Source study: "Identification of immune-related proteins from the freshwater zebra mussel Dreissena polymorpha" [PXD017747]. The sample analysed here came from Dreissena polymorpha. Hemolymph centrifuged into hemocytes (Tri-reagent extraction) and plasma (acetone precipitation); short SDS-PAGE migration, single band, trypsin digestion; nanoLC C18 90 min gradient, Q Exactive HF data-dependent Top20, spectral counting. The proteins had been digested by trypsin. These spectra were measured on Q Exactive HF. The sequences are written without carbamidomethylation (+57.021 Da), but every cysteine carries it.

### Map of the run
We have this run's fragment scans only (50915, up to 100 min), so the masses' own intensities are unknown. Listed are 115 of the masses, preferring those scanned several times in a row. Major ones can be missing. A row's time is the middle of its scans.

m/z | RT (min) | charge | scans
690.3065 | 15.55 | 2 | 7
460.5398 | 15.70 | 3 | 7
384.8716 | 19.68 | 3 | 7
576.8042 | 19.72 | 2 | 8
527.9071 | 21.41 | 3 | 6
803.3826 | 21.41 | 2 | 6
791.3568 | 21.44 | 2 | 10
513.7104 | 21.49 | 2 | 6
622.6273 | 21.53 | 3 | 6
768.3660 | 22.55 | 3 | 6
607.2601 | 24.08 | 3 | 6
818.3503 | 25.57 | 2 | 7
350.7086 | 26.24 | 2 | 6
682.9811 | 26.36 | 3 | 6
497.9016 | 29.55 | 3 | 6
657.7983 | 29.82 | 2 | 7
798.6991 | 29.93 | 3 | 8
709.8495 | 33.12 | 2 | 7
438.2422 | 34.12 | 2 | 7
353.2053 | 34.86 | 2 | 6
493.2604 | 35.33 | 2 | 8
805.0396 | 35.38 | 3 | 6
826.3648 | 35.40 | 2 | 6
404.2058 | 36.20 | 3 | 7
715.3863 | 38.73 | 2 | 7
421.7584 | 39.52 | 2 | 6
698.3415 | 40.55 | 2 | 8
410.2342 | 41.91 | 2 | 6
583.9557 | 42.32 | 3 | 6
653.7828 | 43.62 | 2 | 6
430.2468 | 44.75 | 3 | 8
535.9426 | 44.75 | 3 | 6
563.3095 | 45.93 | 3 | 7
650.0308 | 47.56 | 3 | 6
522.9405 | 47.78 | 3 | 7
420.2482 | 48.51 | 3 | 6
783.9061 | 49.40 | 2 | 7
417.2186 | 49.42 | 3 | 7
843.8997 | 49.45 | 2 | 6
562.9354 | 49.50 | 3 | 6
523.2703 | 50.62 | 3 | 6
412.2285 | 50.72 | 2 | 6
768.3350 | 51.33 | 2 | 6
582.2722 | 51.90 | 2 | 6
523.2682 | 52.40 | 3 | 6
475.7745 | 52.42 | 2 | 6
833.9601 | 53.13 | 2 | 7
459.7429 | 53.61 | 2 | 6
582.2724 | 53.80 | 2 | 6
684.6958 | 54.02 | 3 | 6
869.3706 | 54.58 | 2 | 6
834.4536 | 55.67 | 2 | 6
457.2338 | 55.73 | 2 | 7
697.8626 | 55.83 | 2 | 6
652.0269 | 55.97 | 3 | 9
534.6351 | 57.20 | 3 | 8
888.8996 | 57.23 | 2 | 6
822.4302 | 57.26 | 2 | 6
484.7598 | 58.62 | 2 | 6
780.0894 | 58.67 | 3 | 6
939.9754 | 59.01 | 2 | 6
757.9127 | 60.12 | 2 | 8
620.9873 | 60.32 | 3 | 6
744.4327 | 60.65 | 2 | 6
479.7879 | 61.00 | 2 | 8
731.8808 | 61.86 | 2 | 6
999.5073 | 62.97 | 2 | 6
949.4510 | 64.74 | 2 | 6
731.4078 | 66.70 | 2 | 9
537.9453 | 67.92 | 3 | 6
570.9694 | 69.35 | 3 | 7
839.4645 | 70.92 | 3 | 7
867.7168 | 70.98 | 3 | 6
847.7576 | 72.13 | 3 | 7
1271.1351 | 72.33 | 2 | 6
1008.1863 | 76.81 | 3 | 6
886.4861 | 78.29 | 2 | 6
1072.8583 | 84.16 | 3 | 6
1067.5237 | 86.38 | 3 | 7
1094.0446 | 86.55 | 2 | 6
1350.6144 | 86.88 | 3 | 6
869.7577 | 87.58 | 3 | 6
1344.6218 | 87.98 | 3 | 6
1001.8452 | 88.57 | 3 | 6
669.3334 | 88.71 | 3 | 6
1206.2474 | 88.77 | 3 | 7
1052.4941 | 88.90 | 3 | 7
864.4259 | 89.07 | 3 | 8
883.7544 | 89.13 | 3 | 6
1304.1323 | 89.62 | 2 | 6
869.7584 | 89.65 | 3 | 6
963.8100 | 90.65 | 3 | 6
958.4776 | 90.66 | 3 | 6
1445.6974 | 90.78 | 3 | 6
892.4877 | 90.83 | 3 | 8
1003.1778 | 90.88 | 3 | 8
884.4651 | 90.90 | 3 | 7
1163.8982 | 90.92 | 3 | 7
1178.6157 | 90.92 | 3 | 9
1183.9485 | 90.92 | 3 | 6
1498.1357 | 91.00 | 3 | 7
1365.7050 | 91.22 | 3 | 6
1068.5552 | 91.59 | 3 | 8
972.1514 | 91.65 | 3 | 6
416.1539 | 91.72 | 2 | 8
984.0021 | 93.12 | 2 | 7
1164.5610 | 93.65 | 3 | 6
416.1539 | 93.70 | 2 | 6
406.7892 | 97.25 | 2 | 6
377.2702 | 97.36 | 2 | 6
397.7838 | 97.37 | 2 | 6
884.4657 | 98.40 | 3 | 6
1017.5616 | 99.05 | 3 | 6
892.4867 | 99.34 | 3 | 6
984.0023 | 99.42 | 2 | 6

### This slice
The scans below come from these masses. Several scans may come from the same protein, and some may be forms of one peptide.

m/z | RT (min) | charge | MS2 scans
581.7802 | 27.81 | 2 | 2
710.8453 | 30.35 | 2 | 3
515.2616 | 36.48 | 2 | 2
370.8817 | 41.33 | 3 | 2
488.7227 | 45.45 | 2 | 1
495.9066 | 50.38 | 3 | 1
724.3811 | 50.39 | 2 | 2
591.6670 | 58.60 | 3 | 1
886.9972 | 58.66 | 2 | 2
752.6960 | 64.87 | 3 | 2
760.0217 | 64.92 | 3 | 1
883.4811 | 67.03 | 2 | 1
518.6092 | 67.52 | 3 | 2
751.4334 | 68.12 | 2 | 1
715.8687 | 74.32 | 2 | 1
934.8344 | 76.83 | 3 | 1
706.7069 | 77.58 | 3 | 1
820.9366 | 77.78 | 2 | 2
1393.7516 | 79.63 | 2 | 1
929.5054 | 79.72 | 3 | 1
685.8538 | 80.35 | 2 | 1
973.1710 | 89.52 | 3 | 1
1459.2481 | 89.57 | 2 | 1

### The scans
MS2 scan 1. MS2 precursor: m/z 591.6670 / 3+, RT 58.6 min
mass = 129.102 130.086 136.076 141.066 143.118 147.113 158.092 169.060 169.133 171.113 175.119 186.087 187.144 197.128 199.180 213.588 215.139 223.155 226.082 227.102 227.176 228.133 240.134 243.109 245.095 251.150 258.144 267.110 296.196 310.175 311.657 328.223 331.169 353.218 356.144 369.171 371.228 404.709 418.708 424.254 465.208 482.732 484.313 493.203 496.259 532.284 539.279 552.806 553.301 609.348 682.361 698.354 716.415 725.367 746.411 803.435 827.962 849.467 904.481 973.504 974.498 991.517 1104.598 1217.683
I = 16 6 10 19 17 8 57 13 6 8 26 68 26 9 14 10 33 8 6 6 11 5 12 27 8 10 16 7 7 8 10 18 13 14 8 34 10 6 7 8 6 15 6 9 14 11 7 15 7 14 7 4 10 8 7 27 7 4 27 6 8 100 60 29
Possible identities:
* NAGVTLLISTGTLNKDR 99%
Ion assignments:
158.092,a2
169.060,b2-NH3
175.119,y1
186.087,b2
187.144,int. TL-CO
197.128,int. TL-H2O
199.180,int. LL-CO
215.139,int. TL
226.082,b3-NH3
227.176,int. LL
228.133,int. LN
240.134,int. GVT-H2O
243.109,b3
258.144,int. GVT
328.223,int. TLL
371.228,int. GVTL
496.259,y9++
532.284,y4
539.279,b6-NH3
552.806,y10++
609.348,y11++
716.415,y13++
746.411,y6
803.435,y7
904.481,y8
973.504,y9-H2O
974.498,y9-NH3
991.517,y9
1104.598,y10
1217.683,y11

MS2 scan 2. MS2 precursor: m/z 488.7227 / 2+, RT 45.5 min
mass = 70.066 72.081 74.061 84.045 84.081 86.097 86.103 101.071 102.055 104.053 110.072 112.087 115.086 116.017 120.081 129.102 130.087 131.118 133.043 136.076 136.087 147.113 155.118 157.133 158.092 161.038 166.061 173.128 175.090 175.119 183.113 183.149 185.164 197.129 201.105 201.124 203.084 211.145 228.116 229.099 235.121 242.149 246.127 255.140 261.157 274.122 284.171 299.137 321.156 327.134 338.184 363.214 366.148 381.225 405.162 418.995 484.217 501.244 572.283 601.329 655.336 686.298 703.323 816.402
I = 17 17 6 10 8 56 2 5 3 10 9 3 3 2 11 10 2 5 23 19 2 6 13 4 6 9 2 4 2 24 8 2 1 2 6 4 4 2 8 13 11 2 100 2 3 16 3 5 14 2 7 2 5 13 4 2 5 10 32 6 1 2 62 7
Possible identities:
* CLMAYYR 99%
Ion assignments:
86.097,imm. L/I
104.053,imm. M
112.087,imm. R-NH3
133.043,a1
136.076,imm. Y
158.092,y1-NH3
175.090,int. MA-CO
175.119,y1
203.084,int. MA
246.127,a2
274.122,b2
299.137,int. YY-CO
321.156,y2-NH3
327.134,int. YY
338.184,y2
366.148,int. MAY
405.162,b3
484.217,y3-NH3
501.244,y3
572.283,y4
686.298,y5-NH3
703.323,y5
816.402,y6

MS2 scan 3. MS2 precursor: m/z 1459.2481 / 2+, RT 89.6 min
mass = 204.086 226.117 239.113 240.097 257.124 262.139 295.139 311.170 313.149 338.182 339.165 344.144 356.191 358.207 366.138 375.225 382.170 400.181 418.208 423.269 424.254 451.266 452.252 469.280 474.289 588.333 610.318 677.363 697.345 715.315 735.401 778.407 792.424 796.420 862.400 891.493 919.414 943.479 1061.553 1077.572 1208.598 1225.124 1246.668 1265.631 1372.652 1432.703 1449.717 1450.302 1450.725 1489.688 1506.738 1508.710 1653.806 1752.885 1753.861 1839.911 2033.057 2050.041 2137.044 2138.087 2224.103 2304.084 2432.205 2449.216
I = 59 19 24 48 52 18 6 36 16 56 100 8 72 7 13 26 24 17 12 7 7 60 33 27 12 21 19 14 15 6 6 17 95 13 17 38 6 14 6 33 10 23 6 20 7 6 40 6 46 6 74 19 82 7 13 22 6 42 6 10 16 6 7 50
Possible identities:
* QQVLPGASSPLSVFGPSGMWVGFNVIDK 99%
Ion assignments:
226.117,int. PGA
239.113,b2-H2O
240.097,b2-NH3
257.124,b2
262.139,y2
313.149,int. PGAS
338.182,b3-H2O
339.165,b3-NH3
356.191,b3
375.225,y3
400.181,int. PGASS
418.208,int. VGFN
451.266,b4-H2O
452.252,b4-NH3
469.280,b4
474.289,y4
588.333,y5
677.363,b7-NH3
735.401,y6
792.424,y7
891.493,y8
1061.553,b11-NH3
1077.572,y9
1225.124,y24++
1246.668,b13-H2O
1265.631,y11
1432.703,y13-NH3
1449.717,y13
1450.725,p-NH3++
1506.738,y14
1653.806,y15
1752.885,y16
1839.911,y17
2050.041,y19
2224.103,y21
2432.205,y24-NH3
2449.216,y24

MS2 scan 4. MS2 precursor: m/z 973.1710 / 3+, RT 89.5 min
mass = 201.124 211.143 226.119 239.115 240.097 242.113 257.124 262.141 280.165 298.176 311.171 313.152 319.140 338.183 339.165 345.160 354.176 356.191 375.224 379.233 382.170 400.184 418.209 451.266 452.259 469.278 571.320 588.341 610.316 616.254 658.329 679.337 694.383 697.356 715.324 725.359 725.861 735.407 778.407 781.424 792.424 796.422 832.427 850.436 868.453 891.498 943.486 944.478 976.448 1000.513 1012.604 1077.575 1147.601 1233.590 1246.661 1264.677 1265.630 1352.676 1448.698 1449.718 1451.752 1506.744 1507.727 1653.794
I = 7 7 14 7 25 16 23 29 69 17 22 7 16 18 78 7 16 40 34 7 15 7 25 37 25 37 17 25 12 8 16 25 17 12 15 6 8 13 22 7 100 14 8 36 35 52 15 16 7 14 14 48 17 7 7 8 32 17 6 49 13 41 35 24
Same neutral mass as scan 3, in a different charge state and at about the same time. The peaks in common include scan 3's y6, y7, y8, y9, y11, y13, y14 and y15.
Possible identities:
* QQVLPGASSPLSVFGPSGMWVGFNVIDK 99%
Ion assignments:
201.124,int. LS
211.143,int. LP
226.119,int. PGA
239.115,b2-H2O
240.097,b2-NH3
242.113,int. GPS
257.124,b2
262.141,y2
280.165,int. SPL-H2O
298.176,int. SPL
313.152,int. PGAS
319.140,int. GFN
338.183,b3-H2O
339.165,b3-NH3
356.191,b3
375.224,y3
400.184,int. PGASS
418.209,int. VGFN
451.266,b4-H2O
452.259,b4-NH3
469.278,b4
571.320,y5-NH3
588.341,y5
694.383,b7
725.359,y13++
725.861,y13++ isotope
735.407,y6
781.424,b8
792.424,y7
850.436,b9-H2O
868.453,b9
891.498,y8
1077.575,y9
1147.601,b12-H2O
1246.661,b13-H2O
1264.677,b13
1265.630,y11
1352.676,y12
1449.718,y13
1451.752,b15-NH3
1506.744,y14
1653.794,y15

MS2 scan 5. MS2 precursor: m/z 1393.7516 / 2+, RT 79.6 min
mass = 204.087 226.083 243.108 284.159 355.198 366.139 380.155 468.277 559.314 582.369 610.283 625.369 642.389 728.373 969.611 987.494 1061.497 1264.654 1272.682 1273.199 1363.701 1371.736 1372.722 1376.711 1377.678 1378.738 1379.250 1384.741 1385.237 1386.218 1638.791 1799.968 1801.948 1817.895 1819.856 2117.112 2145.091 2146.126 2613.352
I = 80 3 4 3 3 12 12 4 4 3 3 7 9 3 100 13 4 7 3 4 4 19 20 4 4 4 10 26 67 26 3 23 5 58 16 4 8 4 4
Possible identities:
* NQPSFSGIRPSVTMTVDLTLPVSALR 60%
* something else 40%
Ion assignments:
226.083,b2-NH3
243.108,b2
284.159,int. PSV
355.198,int. PVSA
468.277,int. PVSAL
625.369,y6-NH3
642.389,y6
969.611,y9
987.494,b9
1272.682,y24++
1384.741,p-H2O++
1385.237,p-NH3++
1799.968,y17
1817.895,b17
2145.091,b20

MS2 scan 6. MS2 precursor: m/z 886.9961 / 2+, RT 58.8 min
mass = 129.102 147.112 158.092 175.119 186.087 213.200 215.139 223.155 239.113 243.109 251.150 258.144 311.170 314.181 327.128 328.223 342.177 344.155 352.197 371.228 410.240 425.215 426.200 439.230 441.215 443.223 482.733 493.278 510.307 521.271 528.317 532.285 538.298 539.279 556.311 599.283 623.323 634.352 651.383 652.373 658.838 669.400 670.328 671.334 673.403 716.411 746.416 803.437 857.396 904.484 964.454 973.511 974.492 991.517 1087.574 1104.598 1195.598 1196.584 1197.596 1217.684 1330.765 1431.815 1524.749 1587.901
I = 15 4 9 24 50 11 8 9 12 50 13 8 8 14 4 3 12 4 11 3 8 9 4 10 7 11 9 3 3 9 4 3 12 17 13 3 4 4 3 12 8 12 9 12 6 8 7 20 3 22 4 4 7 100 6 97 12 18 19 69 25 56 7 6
The same neutral mass as scan 1, at another charge and at about the same time. The peaks in common include scan 1's y4, y6, y7, y8, y9, y10, y11 and y13++.
Possible identities:
* NAGVTLLISTGTLNKDR 99%
Ion assignments:
158.092,a2
175.119,y1
186.087,b2
215.139,int. TL
243.109,b3
258.144,int. GVT
314.181,a4
328.223,int. TLL
342.177,b4
371.228,int. GVTL
425.215,b5-H2O
426.200,b5-NH3
443.223,b5
528.317,a6
532.285,y4
538.298,b6-H2O
539.279,b6-NH3
556.311,b6
651.383,b7-H2O
716.411,y13++
746.416,y6
803.437,y7
904.484,y8
973.511,y9-H2O
974.492,y9-NH3
991.517,y9
1087.574,y10-NH3
1104.598,y10
1217.684,y11
1330.765,y12
1431.815,y13
1587.901,y15

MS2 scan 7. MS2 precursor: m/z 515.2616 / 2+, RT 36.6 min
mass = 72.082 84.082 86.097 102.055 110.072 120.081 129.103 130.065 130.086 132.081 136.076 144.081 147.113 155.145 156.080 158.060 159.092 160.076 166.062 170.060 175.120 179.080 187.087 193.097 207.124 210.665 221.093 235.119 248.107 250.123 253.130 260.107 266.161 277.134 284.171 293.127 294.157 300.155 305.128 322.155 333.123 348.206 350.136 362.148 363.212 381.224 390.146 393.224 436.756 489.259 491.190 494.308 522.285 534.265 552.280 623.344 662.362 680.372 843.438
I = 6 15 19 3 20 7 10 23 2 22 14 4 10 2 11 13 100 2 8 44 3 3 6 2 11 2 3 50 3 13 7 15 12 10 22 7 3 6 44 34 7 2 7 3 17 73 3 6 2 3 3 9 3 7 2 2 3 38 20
Possible identities:
* WYGELPHK 99%
Ion assignments:
84.082,imm. K-NH3
86.097,imm. L/I
102.055,imm. E
110.072,imm. H
129.103,y1-H2O
130.086,y1-NH3
136.076,imm. Y
147.113,y1
159.092,imm. W
193.097,int. YG-CO
207.124,int. PH-CO
221.093,int. YG
235.119,int. PH
266.161,y2-H2O
284.171,y2
300.155,int. GEL
322.155,a2
348.206,int. LPH
350.136,int. YGE
363.212,y3-H2O
381.224,y3
494.308,y4
662.362,y6-H2O
680.372,y6
843.438,y7

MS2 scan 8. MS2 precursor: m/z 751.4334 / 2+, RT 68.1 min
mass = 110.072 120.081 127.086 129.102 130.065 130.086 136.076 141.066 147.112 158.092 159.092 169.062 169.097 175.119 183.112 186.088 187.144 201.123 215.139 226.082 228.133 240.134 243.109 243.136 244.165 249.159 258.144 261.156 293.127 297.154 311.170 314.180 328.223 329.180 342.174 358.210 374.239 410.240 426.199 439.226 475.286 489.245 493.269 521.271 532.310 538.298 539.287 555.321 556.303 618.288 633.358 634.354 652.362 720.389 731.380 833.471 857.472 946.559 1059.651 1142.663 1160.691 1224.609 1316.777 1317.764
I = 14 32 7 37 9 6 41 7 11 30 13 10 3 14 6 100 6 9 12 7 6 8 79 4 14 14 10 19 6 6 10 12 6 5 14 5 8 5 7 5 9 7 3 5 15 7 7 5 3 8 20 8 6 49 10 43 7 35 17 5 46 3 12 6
Against scan 6, this peptide measures about 271.13 Da lighter. Shared peaks include that scan's b2, b3, b4 and b6. Moved by the same mass: scan 6's y4 to 261.156 (y2 here), y6 to 475.286 (y4 here), y7 to 532.310 (y5 here), y8 to 633.358 (y6 here), y9 to 720.389 (y7 here).
Possible identities:
* NAGVTLLISTGTLNK 99%
Ion assignments:
129.102,y1-H2O
130.086,y1-NH3
147.112,y1
158.092,a2
169.062,b2-NH3
183.112,int. VT-H2O
186.088,b2
187.144,int. TL-CO
201.123,int. VT
215.139,int. TL
226.082,b3-NH3
228.133,int. LN
240.134,int. GVT-H2O
243.109,b3
258.144,int. GVT
261.156,y2
311.170,int. TLN-H2O
314.180,a4
328.223,int. TLL
329.180,int. TLN
342.174,b4
374.239,y3
426.199,b5-NH3
475.286,y4
532.310,y5
538.298,b6-H2O
539.287,b6-NH3
556.303,b6
633.358,y6
652.362,b7-NH3
720.389,y7
833.471,y8
946.559,y9
1059.651,y10
1142.663,y11-H2O
1160.691,y11
1316.777,y13

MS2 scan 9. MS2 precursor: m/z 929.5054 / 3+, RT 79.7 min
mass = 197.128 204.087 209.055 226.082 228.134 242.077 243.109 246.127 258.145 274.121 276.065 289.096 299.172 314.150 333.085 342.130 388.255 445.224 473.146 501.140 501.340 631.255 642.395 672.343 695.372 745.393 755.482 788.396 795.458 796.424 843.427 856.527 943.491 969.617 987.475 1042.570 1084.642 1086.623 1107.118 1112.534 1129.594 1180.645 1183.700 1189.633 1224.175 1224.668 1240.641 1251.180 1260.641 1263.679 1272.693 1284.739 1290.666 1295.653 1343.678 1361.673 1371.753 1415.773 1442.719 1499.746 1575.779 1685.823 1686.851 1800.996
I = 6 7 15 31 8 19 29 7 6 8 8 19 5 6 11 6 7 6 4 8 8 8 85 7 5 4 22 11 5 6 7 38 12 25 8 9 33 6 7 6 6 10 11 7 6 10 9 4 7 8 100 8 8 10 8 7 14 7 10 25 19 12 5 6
Possible identities:
* NQPSFSGIRPSVTMTVDLTLPVSALR 90%
Ion assignments:
197.128,int. PV
226.082,b2-NH3
243.109,b2
258.145,int. SGI
642.395,y6
755.482,y7
843.427,b16-NH3++
856.527,y8
969.617,y9
1084.642,y10
1107.118,y21++
1180.645,y22++
1183.700,y11
1224.175,y23++
1224.668,y23++ isotope
1263.679,y24-H2O++
1272.693,y24++
1284.739,y12
1415.773,y13
1685.823,b16-NH3
Looks chimeric with: DCGANLAICQWGFDDEANHLLLQK, charge 3, m/z 930.10; its peaks: b2 276.065, b3 333.085, y3 388.255, y4 501.340, y11 1295.653, y12 1442.719, y13 1499.746

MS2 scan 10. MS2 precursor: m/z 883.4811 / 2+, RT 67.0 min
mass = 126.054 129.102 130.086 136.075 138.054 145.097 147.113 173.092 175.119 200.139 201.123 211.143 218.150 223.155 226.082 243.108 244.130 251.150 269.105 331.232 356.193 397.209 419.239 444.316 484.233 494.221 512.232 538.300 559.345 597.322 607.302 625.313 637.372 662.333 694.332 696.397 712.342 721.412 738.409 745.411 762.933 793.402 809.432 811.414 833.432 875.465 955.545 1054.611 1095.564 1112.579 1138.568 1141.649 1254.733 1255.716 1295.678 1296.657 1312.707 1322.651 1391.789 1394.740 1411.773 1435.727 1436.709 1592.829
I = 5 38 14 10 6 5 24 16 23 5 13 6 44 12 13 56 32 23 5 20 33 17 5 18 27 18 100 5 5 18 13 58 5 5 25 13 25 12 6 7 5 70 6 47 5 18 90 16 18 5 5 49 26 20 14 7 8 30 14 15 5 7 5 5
Possible identities:
* TAAMHLSVPLGEDIIAK 99%
Ion assignments:
129.102,y1-H2O
130.086,y1-NH3
145.097,a2
147.113,y1
173.092,b2
200.139,y2-H2O
201.123,y2-NH3
211.143,int. PL
218.150,y2
223.155,int. HL-CO
244.130,b3
251.150,int. HL
269.105,int. MH
331.232,y3
397.209,b8-H2O++
444.316,y4
484.233,a5
494.221,b5-H2O
512.232,b5
559.345,y5
597.322,a6
607.302,b6-H2O
625.313,b6
694.332,b7-H2O
696.397,y13++
712.342,b7
745.411,y7
793.402,b8-H2O
811.414,b8
955.545,y9
1054.611,y10
1141.649,y11
1254.733,y12
1322.651,b13
1391.789,y13
1435.727,b14

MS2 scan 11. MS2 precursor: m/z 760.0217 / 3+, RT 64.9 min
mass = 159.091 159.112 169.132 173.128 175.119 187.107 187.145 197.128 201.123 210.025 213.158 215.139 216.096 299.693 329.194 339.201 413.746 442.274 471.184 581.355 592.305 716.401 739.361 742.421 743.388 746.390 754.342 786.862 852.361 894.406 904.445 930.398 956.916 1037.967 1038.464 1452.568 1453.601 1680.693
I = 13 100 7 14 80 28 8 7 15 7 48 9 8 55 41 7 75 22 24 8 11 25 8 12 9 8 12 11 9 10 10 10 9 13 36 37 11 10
Possible identities:
* SVFDSQTQYQMDIDRLPGR + a sodium ion in place of a proton (+21.982 Da) (site open) 40%
* something else 60%
Ion assignments:
159.112,a2
175.119,y1
187.107,b2
216.096,int. SQ
299.693,y5++
329.194,y3
413.746,y7++
442.274,y4
471.184,b4
581.355,y5-NH3
592.305,y10-NH3++
754.342,p-NH3+++
904.445,y15++
1037.967,y17-NH3++
1452.568,b12
1680.693,b14

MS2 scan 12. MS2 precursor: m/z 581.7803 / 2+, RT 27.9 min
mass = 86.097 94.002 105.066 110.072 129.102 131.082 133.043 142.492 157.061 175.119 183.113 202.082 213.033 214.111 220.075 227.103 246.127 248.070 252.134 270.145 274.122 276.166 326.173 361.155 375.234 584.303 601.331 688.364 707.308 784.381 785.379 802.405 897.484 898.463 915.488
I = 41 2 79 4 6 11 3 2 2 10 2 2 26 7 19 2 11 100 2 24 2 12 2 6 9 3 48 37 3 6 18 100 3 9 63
Possible identities:
* SCINSPEVTR 99%
Ion assignments:
86.097,imm. L/I
133.043,imm. C(cam)
175.119,y1
202.082,int. NS
220.075,a2
227.103,int. PE
246.127,int. CI-CO
248.070,b2
274.122,int. CI
276.166,y2
326.173,int. PEV
361.155,b3
375.234,y3
584.303,y5-NH3
601.331,y5
688.364,y6
785.379,y7-NH3
802.405,y7
897.484,y8-H2O
898.463,y8-NH3
915.488,y8

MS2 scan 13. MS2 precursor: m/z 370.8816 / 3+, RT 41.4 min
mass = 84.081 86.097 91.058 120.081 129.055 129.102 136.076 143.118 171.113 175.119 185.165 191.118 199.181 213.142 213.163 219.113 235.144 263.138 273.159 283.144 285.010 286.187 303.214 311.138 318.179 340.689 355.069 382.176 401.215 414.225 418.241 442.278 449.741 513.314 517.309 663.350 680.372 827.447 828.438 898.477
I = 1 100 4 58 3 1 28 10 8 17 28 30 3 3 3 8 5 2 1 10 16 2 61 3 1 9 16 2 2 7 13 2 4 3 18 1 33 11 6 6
Possible identities:
* IVAFYVDKR 99%
Ion assignments:
84.081,imm. K-NH3
86.097,imm. L/I
120.081,imm. F
136.076,imm. Y
143.118,int. VA-CO
171.113,int. VA
175.119,y1
185.165,a2
191.118,int. AF-CO
213.163,b2
219.113,int. AF
235.144,int. YV-CO
263.138,int. YV
283.144,int. FY-CO
286.187,y2-NH3
303.214,y2
311.138,int. FY
318.179,int. VAF
340.689,y5++
382.176,int. AFY
401.215,y3-NH3
414.225,y6++
418.241,y3
449.741,y7++
517.309,y4
663.350,y5-NH3
680.372,y5
827.447,y6
898.477,y7

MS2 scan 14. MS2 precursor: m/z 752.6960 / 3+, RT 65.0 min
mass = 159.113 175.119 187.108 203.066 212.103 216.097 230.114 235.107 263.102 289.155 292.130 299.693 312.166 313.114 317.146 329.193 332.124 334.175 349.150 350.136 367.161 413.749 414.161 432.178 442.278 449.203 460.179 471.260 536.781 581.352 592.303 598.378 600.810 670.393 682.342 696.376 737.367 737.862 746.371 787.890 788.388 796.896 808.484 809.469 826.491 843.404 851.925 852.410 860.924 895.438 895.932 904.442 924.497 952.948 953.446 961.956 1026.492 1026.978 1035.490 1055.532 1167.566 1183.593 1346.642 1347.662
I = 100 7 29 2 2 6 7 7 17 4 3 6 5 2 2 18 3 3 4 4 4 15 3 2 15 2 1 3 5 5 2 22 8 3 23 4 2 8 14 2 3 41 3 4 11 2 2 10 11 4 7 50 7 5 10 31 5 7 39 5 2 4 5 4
Possible identities:
* SVFDSQTQYQMDIDRLPGR 99%
Ion assignments:
159.113,a2
175.119,y1
187.108,b2
203.066,int. DS
212.103,int. QT-H2O
216.097,int. SQ
230.114,int. QT
235.107,int. FD-CO
263.102,int. FD
292.130,int. QY
299.693,y5++
312.166,y3-NH3
317.146,int. SQT
329.193,y3
332.124,int. FDS-H2O
334.175,b3
350.136,int. FDS
413.749,y7++
442.278,y4
449.203,b4
471.260,y8++
536.781,y9++
581.352,y5-NH3
592.303,y10-NH3++
598.378,y5
600.810,y10++
682.342,y11++
696.376,y6-NH3
737.367,y12-H2O++
737.862,y12-NH3++
746.371,y12++
787.890,y13-H2O++
788.388,y13-NH3++
796.896,y13++
808.484,y7-H2O
809.469,y7-NH3
826.491,y7
851.925,y14-H2O++
852.410,y14-NH3++
860.924,y14++
895.438,y15-H2O++
895.932,y15-NH3++
904.442,y15++
924.497,y8-NH3
952.948,y16-H2O++
953.446,y16-NH3++
961.956,y16++
1026.492,y17-H2O++
1026.978,y17-NH3++
1035.490,y17++
1055.532,y9-NH3
1183.593,y10-NH3
1346.642,y11-NH3

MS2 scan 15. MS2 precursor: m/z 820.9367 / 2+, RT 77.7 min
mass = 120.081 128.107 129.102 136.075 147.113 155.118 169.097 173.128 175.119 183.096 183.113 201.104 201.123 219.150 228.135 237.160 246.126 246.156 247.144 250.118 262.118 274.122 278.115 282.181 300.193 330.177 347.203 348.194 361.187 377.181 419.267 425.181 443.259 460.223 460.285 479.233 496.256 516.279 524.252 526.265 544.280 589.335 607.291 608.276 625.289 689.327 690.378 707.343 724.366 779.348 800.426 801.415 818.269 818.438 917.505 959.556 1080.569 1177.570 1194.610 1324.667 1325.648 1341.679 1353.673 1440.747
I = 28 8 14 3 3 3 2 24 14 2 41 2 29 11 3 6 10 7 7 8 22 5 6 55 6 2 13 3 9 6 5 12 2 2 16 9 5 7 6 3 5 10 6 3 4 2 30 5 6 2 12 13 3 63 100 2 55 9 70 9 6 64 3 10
Possible identities:
* VTVFNYVQTELTAR 99%
Ion assignments:
120.081,imm. F
136.075,imm. Y
173.128,a2
175.119,y1
183.113,b2-H2O
201.123,b2
219.150,int. VF-CO
228.135,int. VQ
246.156,y2
247.144,int. VF
250.118,int. NY-CO
262.118,int. FN
278.115,int. NY
282.181,b3-H2O
300.193,b3
330.177,y3-NH3
347.203,y3
348.194,int. TVF
361.187,int. VFN
377.181,int. NYV
425.181,int. FNY
443.259,y4-NH3
460.285,y4
524.252,int. VFNY
544.280,b5-NH3
589.335,y5
690.378,y6
707.343,b6-NH3
724.366,b6
800.426,y7-H2O
801.415,y7-NH3
818.438,y7
917.505,y8
1080.569,y9
1194.610,y10
1341.679,y11
1440.747,y12

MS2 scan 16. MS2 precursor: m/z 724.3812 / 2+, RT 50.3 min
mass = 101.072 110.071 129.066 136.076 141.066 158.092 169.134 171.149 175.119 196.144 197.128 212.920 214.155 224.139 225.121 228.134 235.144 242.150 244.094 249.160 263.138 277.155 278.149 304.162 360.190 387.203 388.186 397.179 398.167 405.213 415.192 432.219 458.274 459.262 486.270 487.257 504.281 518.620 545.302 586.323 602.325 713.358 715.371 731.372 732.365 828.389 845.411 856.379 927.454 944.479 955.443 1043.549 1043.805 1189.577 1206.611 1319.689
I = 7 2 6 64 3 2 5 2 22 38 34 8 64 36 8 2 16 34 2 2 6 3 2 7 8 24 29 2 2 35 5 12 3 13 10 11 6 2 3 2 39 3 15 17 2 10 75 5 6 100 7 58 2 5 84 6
Possible identities:
* QLYVVNEGIQER 99%
Ion assignments:
101.072,a1
136.076,imm. Y
158.092,y1-NH3
175.119,y1
214.155,a2
224.139,b2-H2O
225.121,b2-NH3
235.144,int. YV-CO
242.150,b2
244.094,int. NE
249.160,int. LY-CO
263.138,int. YV
277.155,int. LY
304.162,y2
387.203,b3-H2O
388.186,b3-NH3
405.213,b3
415.192,y3-NH3
432.219,y3
486.270,b4-H2O
487.257,b4-NH3
504.281,b4
545.302,y4
586.323,b5-NH3
602.325,y5
713.358,y6-H2O
715.371,p-H2O++
731.372,y6
828.389,y7-NH3
845.411,y7
927.454,y8-NH3
944.479,y8
1043.549,y9
1189.577,y10-NH3
1206.611,y10
1319.689,y11

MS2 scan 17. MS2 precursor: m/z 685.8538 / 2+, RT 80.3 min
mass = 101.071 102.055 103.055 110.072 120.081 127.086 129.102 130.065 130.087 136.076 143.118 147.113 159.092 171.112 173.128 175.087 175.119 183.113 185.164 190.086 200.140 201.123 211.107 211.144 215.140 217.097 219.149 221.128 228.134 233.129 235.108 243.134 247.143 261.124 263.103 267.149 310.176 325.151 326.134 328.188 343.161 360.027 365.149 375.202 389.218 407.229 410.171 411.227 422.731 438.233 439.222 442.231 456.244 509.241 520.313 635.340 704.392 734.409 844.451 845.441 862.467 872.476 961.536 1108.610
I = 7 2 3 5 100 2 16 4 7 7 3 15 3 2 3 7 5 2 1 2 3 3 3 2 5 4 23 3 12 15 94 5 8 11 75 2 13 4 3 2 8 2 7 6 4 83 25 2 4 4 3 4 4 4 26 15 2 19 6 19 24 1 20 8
Possible identities:
* DFFVQVDLPYK 99%
Ion assignments:
101.071,imm. Q
120.081,imm. F
129.102,y1-H2O
130.087,y1-NH3
136.076,imm. Y
147.113,y1
200.140,int. VQ-CO
211.144,int. LP
219.149,int. FV-CO
228.134,int. VQ
233.129,int. PY-CO
235.108,a2
247.143,int. FV
261.124,int. PY
263.103,b2
310.176,y2
328.188,int. VDL
343.161,int. QVD
375.202,int. FVQ
389.218,y3-H2O
407.229,y3
410.171,b3
422.731,y7-H2O++
442.231,int. VQVD
456.244,int. QVDL
509.241,b4
520.313,y4
635.340,y5
734.409,y6
844.451,y7-H2O
845.441,y7-NH3
862.467,y7
961.536,y8
1108.610,y9

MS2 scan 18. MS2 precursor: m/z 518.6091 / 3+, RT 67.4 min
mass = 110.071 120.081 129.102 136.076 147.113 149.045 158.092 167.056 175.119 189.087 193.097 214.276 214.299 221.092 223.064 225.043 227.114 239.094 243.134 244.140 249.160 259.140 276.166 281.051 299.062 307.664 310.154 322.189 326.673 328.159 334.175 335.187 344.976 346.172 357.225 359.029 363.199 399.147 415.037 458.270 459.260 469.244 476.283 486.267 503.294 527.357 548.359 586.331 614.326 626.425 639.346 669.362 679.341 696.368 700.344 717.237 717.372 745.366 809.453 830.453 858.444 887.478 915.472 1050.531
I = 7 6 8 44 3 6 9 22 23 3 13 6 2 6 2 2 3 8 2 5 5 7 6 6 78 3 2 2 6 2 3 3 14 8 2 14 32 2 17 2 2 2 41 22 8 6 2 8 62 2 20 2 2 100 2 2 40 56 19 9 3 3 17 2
Possible identities:
* SRIEQMLGYLSTR 99%
Ion assignments:
136.076,imm. Y
158.092,y1-NH3
175.119,y1
189.087,int. ST
193.097,int. GY-CO
221.092,int. GY
227.114,b2-NH3
243.134,int. IE
244.140,b2
259.140,y2-NH3
276.166,y2
307.664,b5++
334.175,int. LGY
346.172,y3-NH3
357.225,b3
363.199,y3
458.270,y4-H2O
459.260,y4-NH3
469.244,b4-NH3
476.283,y4
486.267,b4
586.331,a5
614.326,b5
639.346,y5
679.341,y6-NH3
696.368,y6
717.372,a6
745.366,b6
809.453,y7
830.453,a7
858.444,b7
887.478,a8
915.472,b8
1050.531,y9-H2O

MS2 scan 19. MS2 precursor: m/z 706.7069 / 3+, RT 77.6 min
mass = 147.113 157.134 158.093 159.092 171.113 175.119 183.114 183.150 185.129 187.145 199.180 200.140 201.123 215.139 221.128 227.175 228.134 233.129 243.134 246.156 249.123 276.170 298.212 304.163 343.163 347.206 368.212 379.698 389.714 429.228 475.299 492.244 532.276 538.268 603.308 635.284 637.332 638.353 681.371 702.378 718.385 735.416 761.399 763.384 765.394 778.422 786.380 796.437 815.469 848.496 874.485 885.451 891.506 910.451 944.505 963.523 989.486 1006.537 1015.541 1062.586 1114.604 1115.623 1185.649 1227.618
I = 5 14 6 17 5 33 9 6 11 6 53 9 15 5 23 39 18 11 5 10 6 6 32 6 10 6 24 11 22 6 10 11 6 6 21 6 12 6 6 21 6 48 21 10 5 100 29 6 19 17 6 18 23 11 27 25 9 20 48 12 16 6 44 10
Possible identities:
* TFKDFFVQVDLPYK(carb)ATR 70%
* something else 30%
Ion assignments:
158.093,y1-NH3
175.119,y1
221.128,a2
249.123,b2
276.170,y2
343.163,int. QVD
347.206,y3
389.714,y6++
492.244,b4
538.268,int. FKDF
681.371,y5
761.399,y6-NH3
778.422,y6
786.380,b6
874.485,y7-NH3
885.451,b7
891.506,y7
989.486,y8-NH3
1006.537,y8
1227.618,b10

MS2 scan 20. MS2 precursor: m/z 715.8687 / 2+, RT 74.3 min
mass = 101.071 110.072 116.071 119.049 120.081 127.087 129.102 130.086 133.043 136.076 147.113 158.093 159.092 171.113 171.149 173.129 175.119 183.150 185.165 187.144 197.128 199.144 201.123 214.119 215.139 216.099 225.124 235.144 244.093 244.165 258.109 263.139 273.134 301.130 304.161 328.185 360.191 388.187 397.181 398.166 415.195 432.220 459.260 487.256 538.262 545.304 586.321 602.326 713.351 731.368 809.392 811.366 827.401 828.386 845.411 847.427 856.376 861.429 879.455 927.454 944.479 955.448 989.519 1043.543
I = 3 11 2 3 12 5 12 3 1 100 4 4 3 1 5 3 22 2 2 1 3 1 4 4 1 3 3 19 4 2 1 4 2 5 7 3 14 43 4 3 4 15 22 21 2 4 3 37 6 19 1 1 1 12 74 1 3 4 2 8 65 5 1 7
Compared with scan 16, the neutral mass is about 17.03 Da lighter. Shared peaks include scan 16's y2, y3, y4, y5, y6, y7, y8 and y9. Moved by the same mass: that scan's b2 to 225.124, b3 to 388.187, b4 to 487.256.
Possible identities:
* (pyro)-QLYVVNEGIQER 99%
Ion assignments:
101.071,imm. Q
136.076,imm. Y
158.093,y1-NH3
171.113,int. GI
171.149,int. VV-CO
175.119,y1
197.128,a2
199.144,int. VV
214.119,int. VN
216.099,int. NE-CO
225.124,b2
235.144,int. YV-CO
244.093,int. NE
258.109,int. QE
263.139,int. YV
304.161,y2
360.191,a3
388.187,b3
415.195,y3-NH3
432.220,y3
459.260,a4
487.256,b4
545.304,y4
586.321,b5
602.326,y5
713.351,y6-H2O
731.368,y6
827.401,y7-H2O
828.386,y7-NH3
845.411,y7
927.454,y8-NH3
944.479,y8
1043.543,y9

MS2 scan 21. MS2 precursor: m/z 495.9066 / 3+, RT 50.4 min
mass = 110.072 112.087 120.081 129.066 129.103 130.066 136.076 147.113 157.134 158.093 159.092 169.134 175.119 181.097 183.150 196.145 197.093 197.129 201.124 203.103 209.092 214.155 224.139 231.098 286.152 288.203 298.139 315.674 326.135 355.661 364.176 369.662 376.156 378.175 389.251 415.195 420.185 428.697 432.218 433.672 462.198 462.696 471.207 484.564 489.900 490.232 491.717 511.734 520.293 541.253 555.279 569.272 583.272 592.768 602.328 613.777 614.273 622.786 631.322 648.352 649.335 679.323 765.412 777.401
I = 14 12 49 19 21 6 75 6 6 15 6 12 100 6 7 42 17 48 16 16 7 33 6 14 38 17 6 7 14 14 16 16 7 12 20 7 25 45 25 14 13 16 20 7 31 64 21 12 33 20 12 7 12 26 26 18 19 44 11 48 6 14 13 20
Relative to scan 16, this peptide measures about 37.95 Da heavier. Shared peaks include that scan's y1, y3 and y5.
Possible identities:
* QLYVVNEGIQER, carrying a calcium ion in place of two protons (+37.947 Da) at an undetermined site 90%
Ion assignments:
112.087,imm. R-NH3
136.076,imm. Y
158.093,y1-NH3
175.119,y1
214.155,a2
224.139,b2-H2O
286.152,y2-H2O
376.156,y6-H2O++
415.195,y3-NH3
432.218,y3
433.672,y7-NH3++
489.900,p-H2O+++
490.232,p-NH3+++
491.717,y8++
541.253,y9++
602.328,y5
613.777,y10-H2O++
614.273,y10-NH3++
622.786,y10++
679.323,y11++

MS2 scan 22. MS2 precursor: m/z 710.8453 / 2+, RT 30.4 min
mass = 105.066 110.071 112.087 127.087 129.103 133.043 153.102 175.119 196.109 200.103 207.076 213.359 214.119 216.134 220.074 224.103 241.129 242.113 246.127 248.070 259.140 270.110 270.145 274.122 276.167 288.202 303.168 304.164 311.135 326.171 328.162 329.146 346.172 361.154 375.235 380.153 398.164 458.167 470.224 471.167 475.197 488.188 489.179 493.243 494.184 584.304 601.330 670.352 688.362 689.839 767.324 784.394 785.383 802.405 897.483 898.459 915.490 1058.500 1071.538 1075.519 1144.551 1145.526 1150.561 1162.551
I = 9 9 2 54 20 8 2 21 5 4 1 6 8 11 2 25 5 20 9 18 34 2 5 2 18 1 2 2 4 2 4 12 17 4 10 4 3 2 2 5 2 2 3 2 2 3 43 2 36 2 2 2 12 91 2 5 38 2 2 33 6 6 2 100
Relative to scan 12, this peptide measures about 258.13 Da heavier. Recurring here: scan 12's y1, y2, y3, y5, y6, y7 and y8.
Possible identities:
* SK(carb)SCINSPEVTR 85%
* something else 15%
Ion assignments:
112.087,imm. R-NH3
133.043,imm. C(cam)
175.119,y1
220.074,int. SC-CO
241.129,b2-H2O
242.113,b2-NH3
246.127,int. CI-CO
248.070,int. SC
259.140,b2
274.122,int. CI
276.167,y2
326.171,int. PEV
328.162,b3-H2O
329.146,b3-NH3
346.172,b3
361.154,int. SCI
375.235,y3
475.197,int. SCIN
488.188,b4-H2O
489.179,b4-NH3
584.304,y5-NH3
601.330,y5
670.352,y6-H2O
688.362,y6
784.394,y7-H2O
785.383,y7-NH3
802.405,y7
897.483,y8-H2O
898.459,y8-NH3
915.490,y8
1058.500,y9-NH3
1075.519,y9
1144.551,y10-H2O
1145.526,b10
1162.551,y10

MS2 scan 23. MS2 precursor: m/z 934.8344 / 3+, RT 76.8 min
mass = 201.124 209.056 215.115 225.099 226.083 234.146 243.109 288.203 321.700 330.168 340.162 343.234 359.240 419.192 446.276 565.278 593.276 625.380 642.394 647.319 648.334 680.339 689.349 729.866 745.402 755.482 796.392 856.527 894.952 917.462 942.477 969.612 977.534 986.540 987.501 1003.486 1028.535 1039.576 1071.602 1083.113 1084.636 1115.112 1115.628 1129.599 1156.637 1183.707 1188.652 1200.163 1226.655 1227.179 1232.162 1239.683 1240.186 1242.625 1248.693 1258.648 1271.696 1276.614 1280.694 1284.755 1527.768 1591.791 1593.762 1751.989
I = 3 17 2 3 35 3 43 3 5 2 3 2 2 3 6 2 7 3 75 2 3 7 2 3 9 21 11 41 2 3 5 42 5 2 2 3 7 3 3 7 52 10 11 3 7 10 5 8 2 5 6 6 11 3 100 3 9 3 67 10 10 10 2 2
Relative to scan 9, the neutral mass is about 15.99 Da heavier. Recurring here: scan 9's b2, y6, y7, y8, y9, y10, y11 and y12. Shifted by that mass, divided by the ion's charge: that scan's y21++ to 1115.112, y22++ to 1188.652, y23++ to 1232.162, y24++ to 1280.694.
Possible identities:
* NQPSFSGIRPSVTM(ox)TVDLTLPVSALR 99%
Ion assignments:
201.124,int. VT
215.115,a2
225.099,b2-H2O
226.083,b2-NH3
243.109,b2
288.203,y2
321.700,y6++
330.168,int. DLT
340.162,b3
359.240,y3
419.192,int. PSFS
446.276,y4
642.394,y6
755.482,y7
856.527,y8
969.612,y9
977.534,y18-H2O++
986.540,y18++
987.501,b9
1071.602,y20++
1083.113,y21-CH4SO++
1084.636,y10
1115.112,y21++
1183.707,y11
1188.652,y22++
1200.163,y23-CH4SO++
1232.162,y23++
1248.693,y24-CH4SO++
1271.696,y24-H2O++
1280.694,y24++
1284.755,y12
1751.989,y17-CH4SO

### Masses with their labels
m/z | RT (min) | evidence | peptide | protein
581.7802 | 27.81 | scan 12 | SCINSPEVTR | NTR domain-containing protein (A0A9D4E2J1)
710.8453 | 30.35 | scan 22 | SK(carb)SCINSPEVTR | NTR domain-containing protein (A0A9D4E2J1)
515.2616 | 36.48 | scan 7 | WYGELPHK | NTR domain-containing protein (A0A9D4E2J1)
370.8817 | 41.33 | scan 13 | IVAFYVDKR | NTR domain-containing protein (A0A9D4E2J1)
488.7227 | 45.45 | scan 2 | CLMAYYR | NTR domain-containing protein (A0A9D4E2J1)
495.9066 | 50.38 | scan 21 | QLYVVNEGIQER and a calcium ion in place of two protons (+37.947 Da), position not fixed by the fragments | NTR domain-containing protein (A0A9D4E2J1)
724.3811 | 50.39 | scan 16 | QLYVVNEGIQER | NTR domain-containing protein (A0A9D4E2J1)
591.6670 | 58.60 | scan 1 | NAGVTLLISTGTLNKDR | NTR domain-containing protein (A0A9D4E2J1)
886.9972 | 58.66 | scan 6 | NAGVTLLISTGTLNKDR | NTR domain-containing protein (A0A9D4E2J1)
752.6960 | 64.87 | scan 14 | SVFDSQTQYQMDIDRLPGR | NTR domain-containing protein (A0A9D4E2J1)
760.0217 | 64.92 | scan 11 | SVFDSQTQYQMDIDRLPGR plus a sodium ion in place of a proton (+21.982 Da), site not determined (only a guess) | NTR domain-containing protein (A0A9D4E2J1), if the peptide is right
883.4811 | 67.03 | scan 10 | TAAMHLSVPLGEDIIAK | NTR domain-containing protein (A0A9D4E2J1)
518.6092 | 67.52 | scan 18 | SRIEQMLGYLSTR | NTR domain-containing protein (A0A9D4E2J1)
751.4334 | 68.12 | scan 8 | NAGVTLLISTGTLNK | NTR domain-containing protein (A0A9D4E2J1)
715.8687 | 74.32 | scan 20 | (pyro)-QLYVVNEGIQER | NTR domain-containing protein (A0A9D4E2J1)
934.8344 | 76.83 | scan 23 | NQPSFSGIRPSVTM(ox)TVDLTLPVSALR | NTR domain-containing protein (A0A9D4E2J1)
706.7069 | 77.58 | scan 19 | TFKDFFVQVDLPYK(carb)ATR (uncertain) | NTR domain-containing protein (A0A9D4E2J1), if the peptide is right
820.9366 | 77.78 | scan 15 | VTVFNYVQTELTAR | NTR domain-containing protein (A0A9D4E2J1)
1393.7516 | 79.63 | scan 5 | NQPSFSGIRPSVTMTVDLTLPVSALR (uncertain) | NTR domain-containing protein (A0A9D4E2J1), if the peptide is right
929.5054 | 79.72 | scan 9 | NQPSFSGIRPSVTMTVDLTLPVSALR | NTR domain-containing protein (A0A9D4E2J1)
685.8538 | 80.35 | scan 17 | DFFVQVDLPYK | NTR domain-containing protein (A0A9D4E2J1)
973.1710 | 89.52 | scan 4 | QQVLPGASSPLSVFGPSGMWVGFNVIDK | NTR domain-containing protein (A0A9D4E2J1)
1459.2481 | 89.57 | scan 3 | QQVLPGASSPLSVFGPSGMWVGFNVIDK | NTR domain-containing protein (A0A9D4E2J1)

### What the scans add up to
- Scans 1, 2, 3, 4, 6, 7, 8, 9, 10, 12, 13, 14, 15, 16, 17, 18, 20, 21, 22 and 23: 15 peptides of NTR domain-containing protein (DPMN_172131, A0A9D4E2J1). These scans cover residues 506-522, 529-537, 566-593, 634-650, 726-740, 760-778, 841-851, 862-875, 943-954, 967-1004 and 1128-1140 of its 1747 residues. Scans 5, 11 and 19 may belong here too.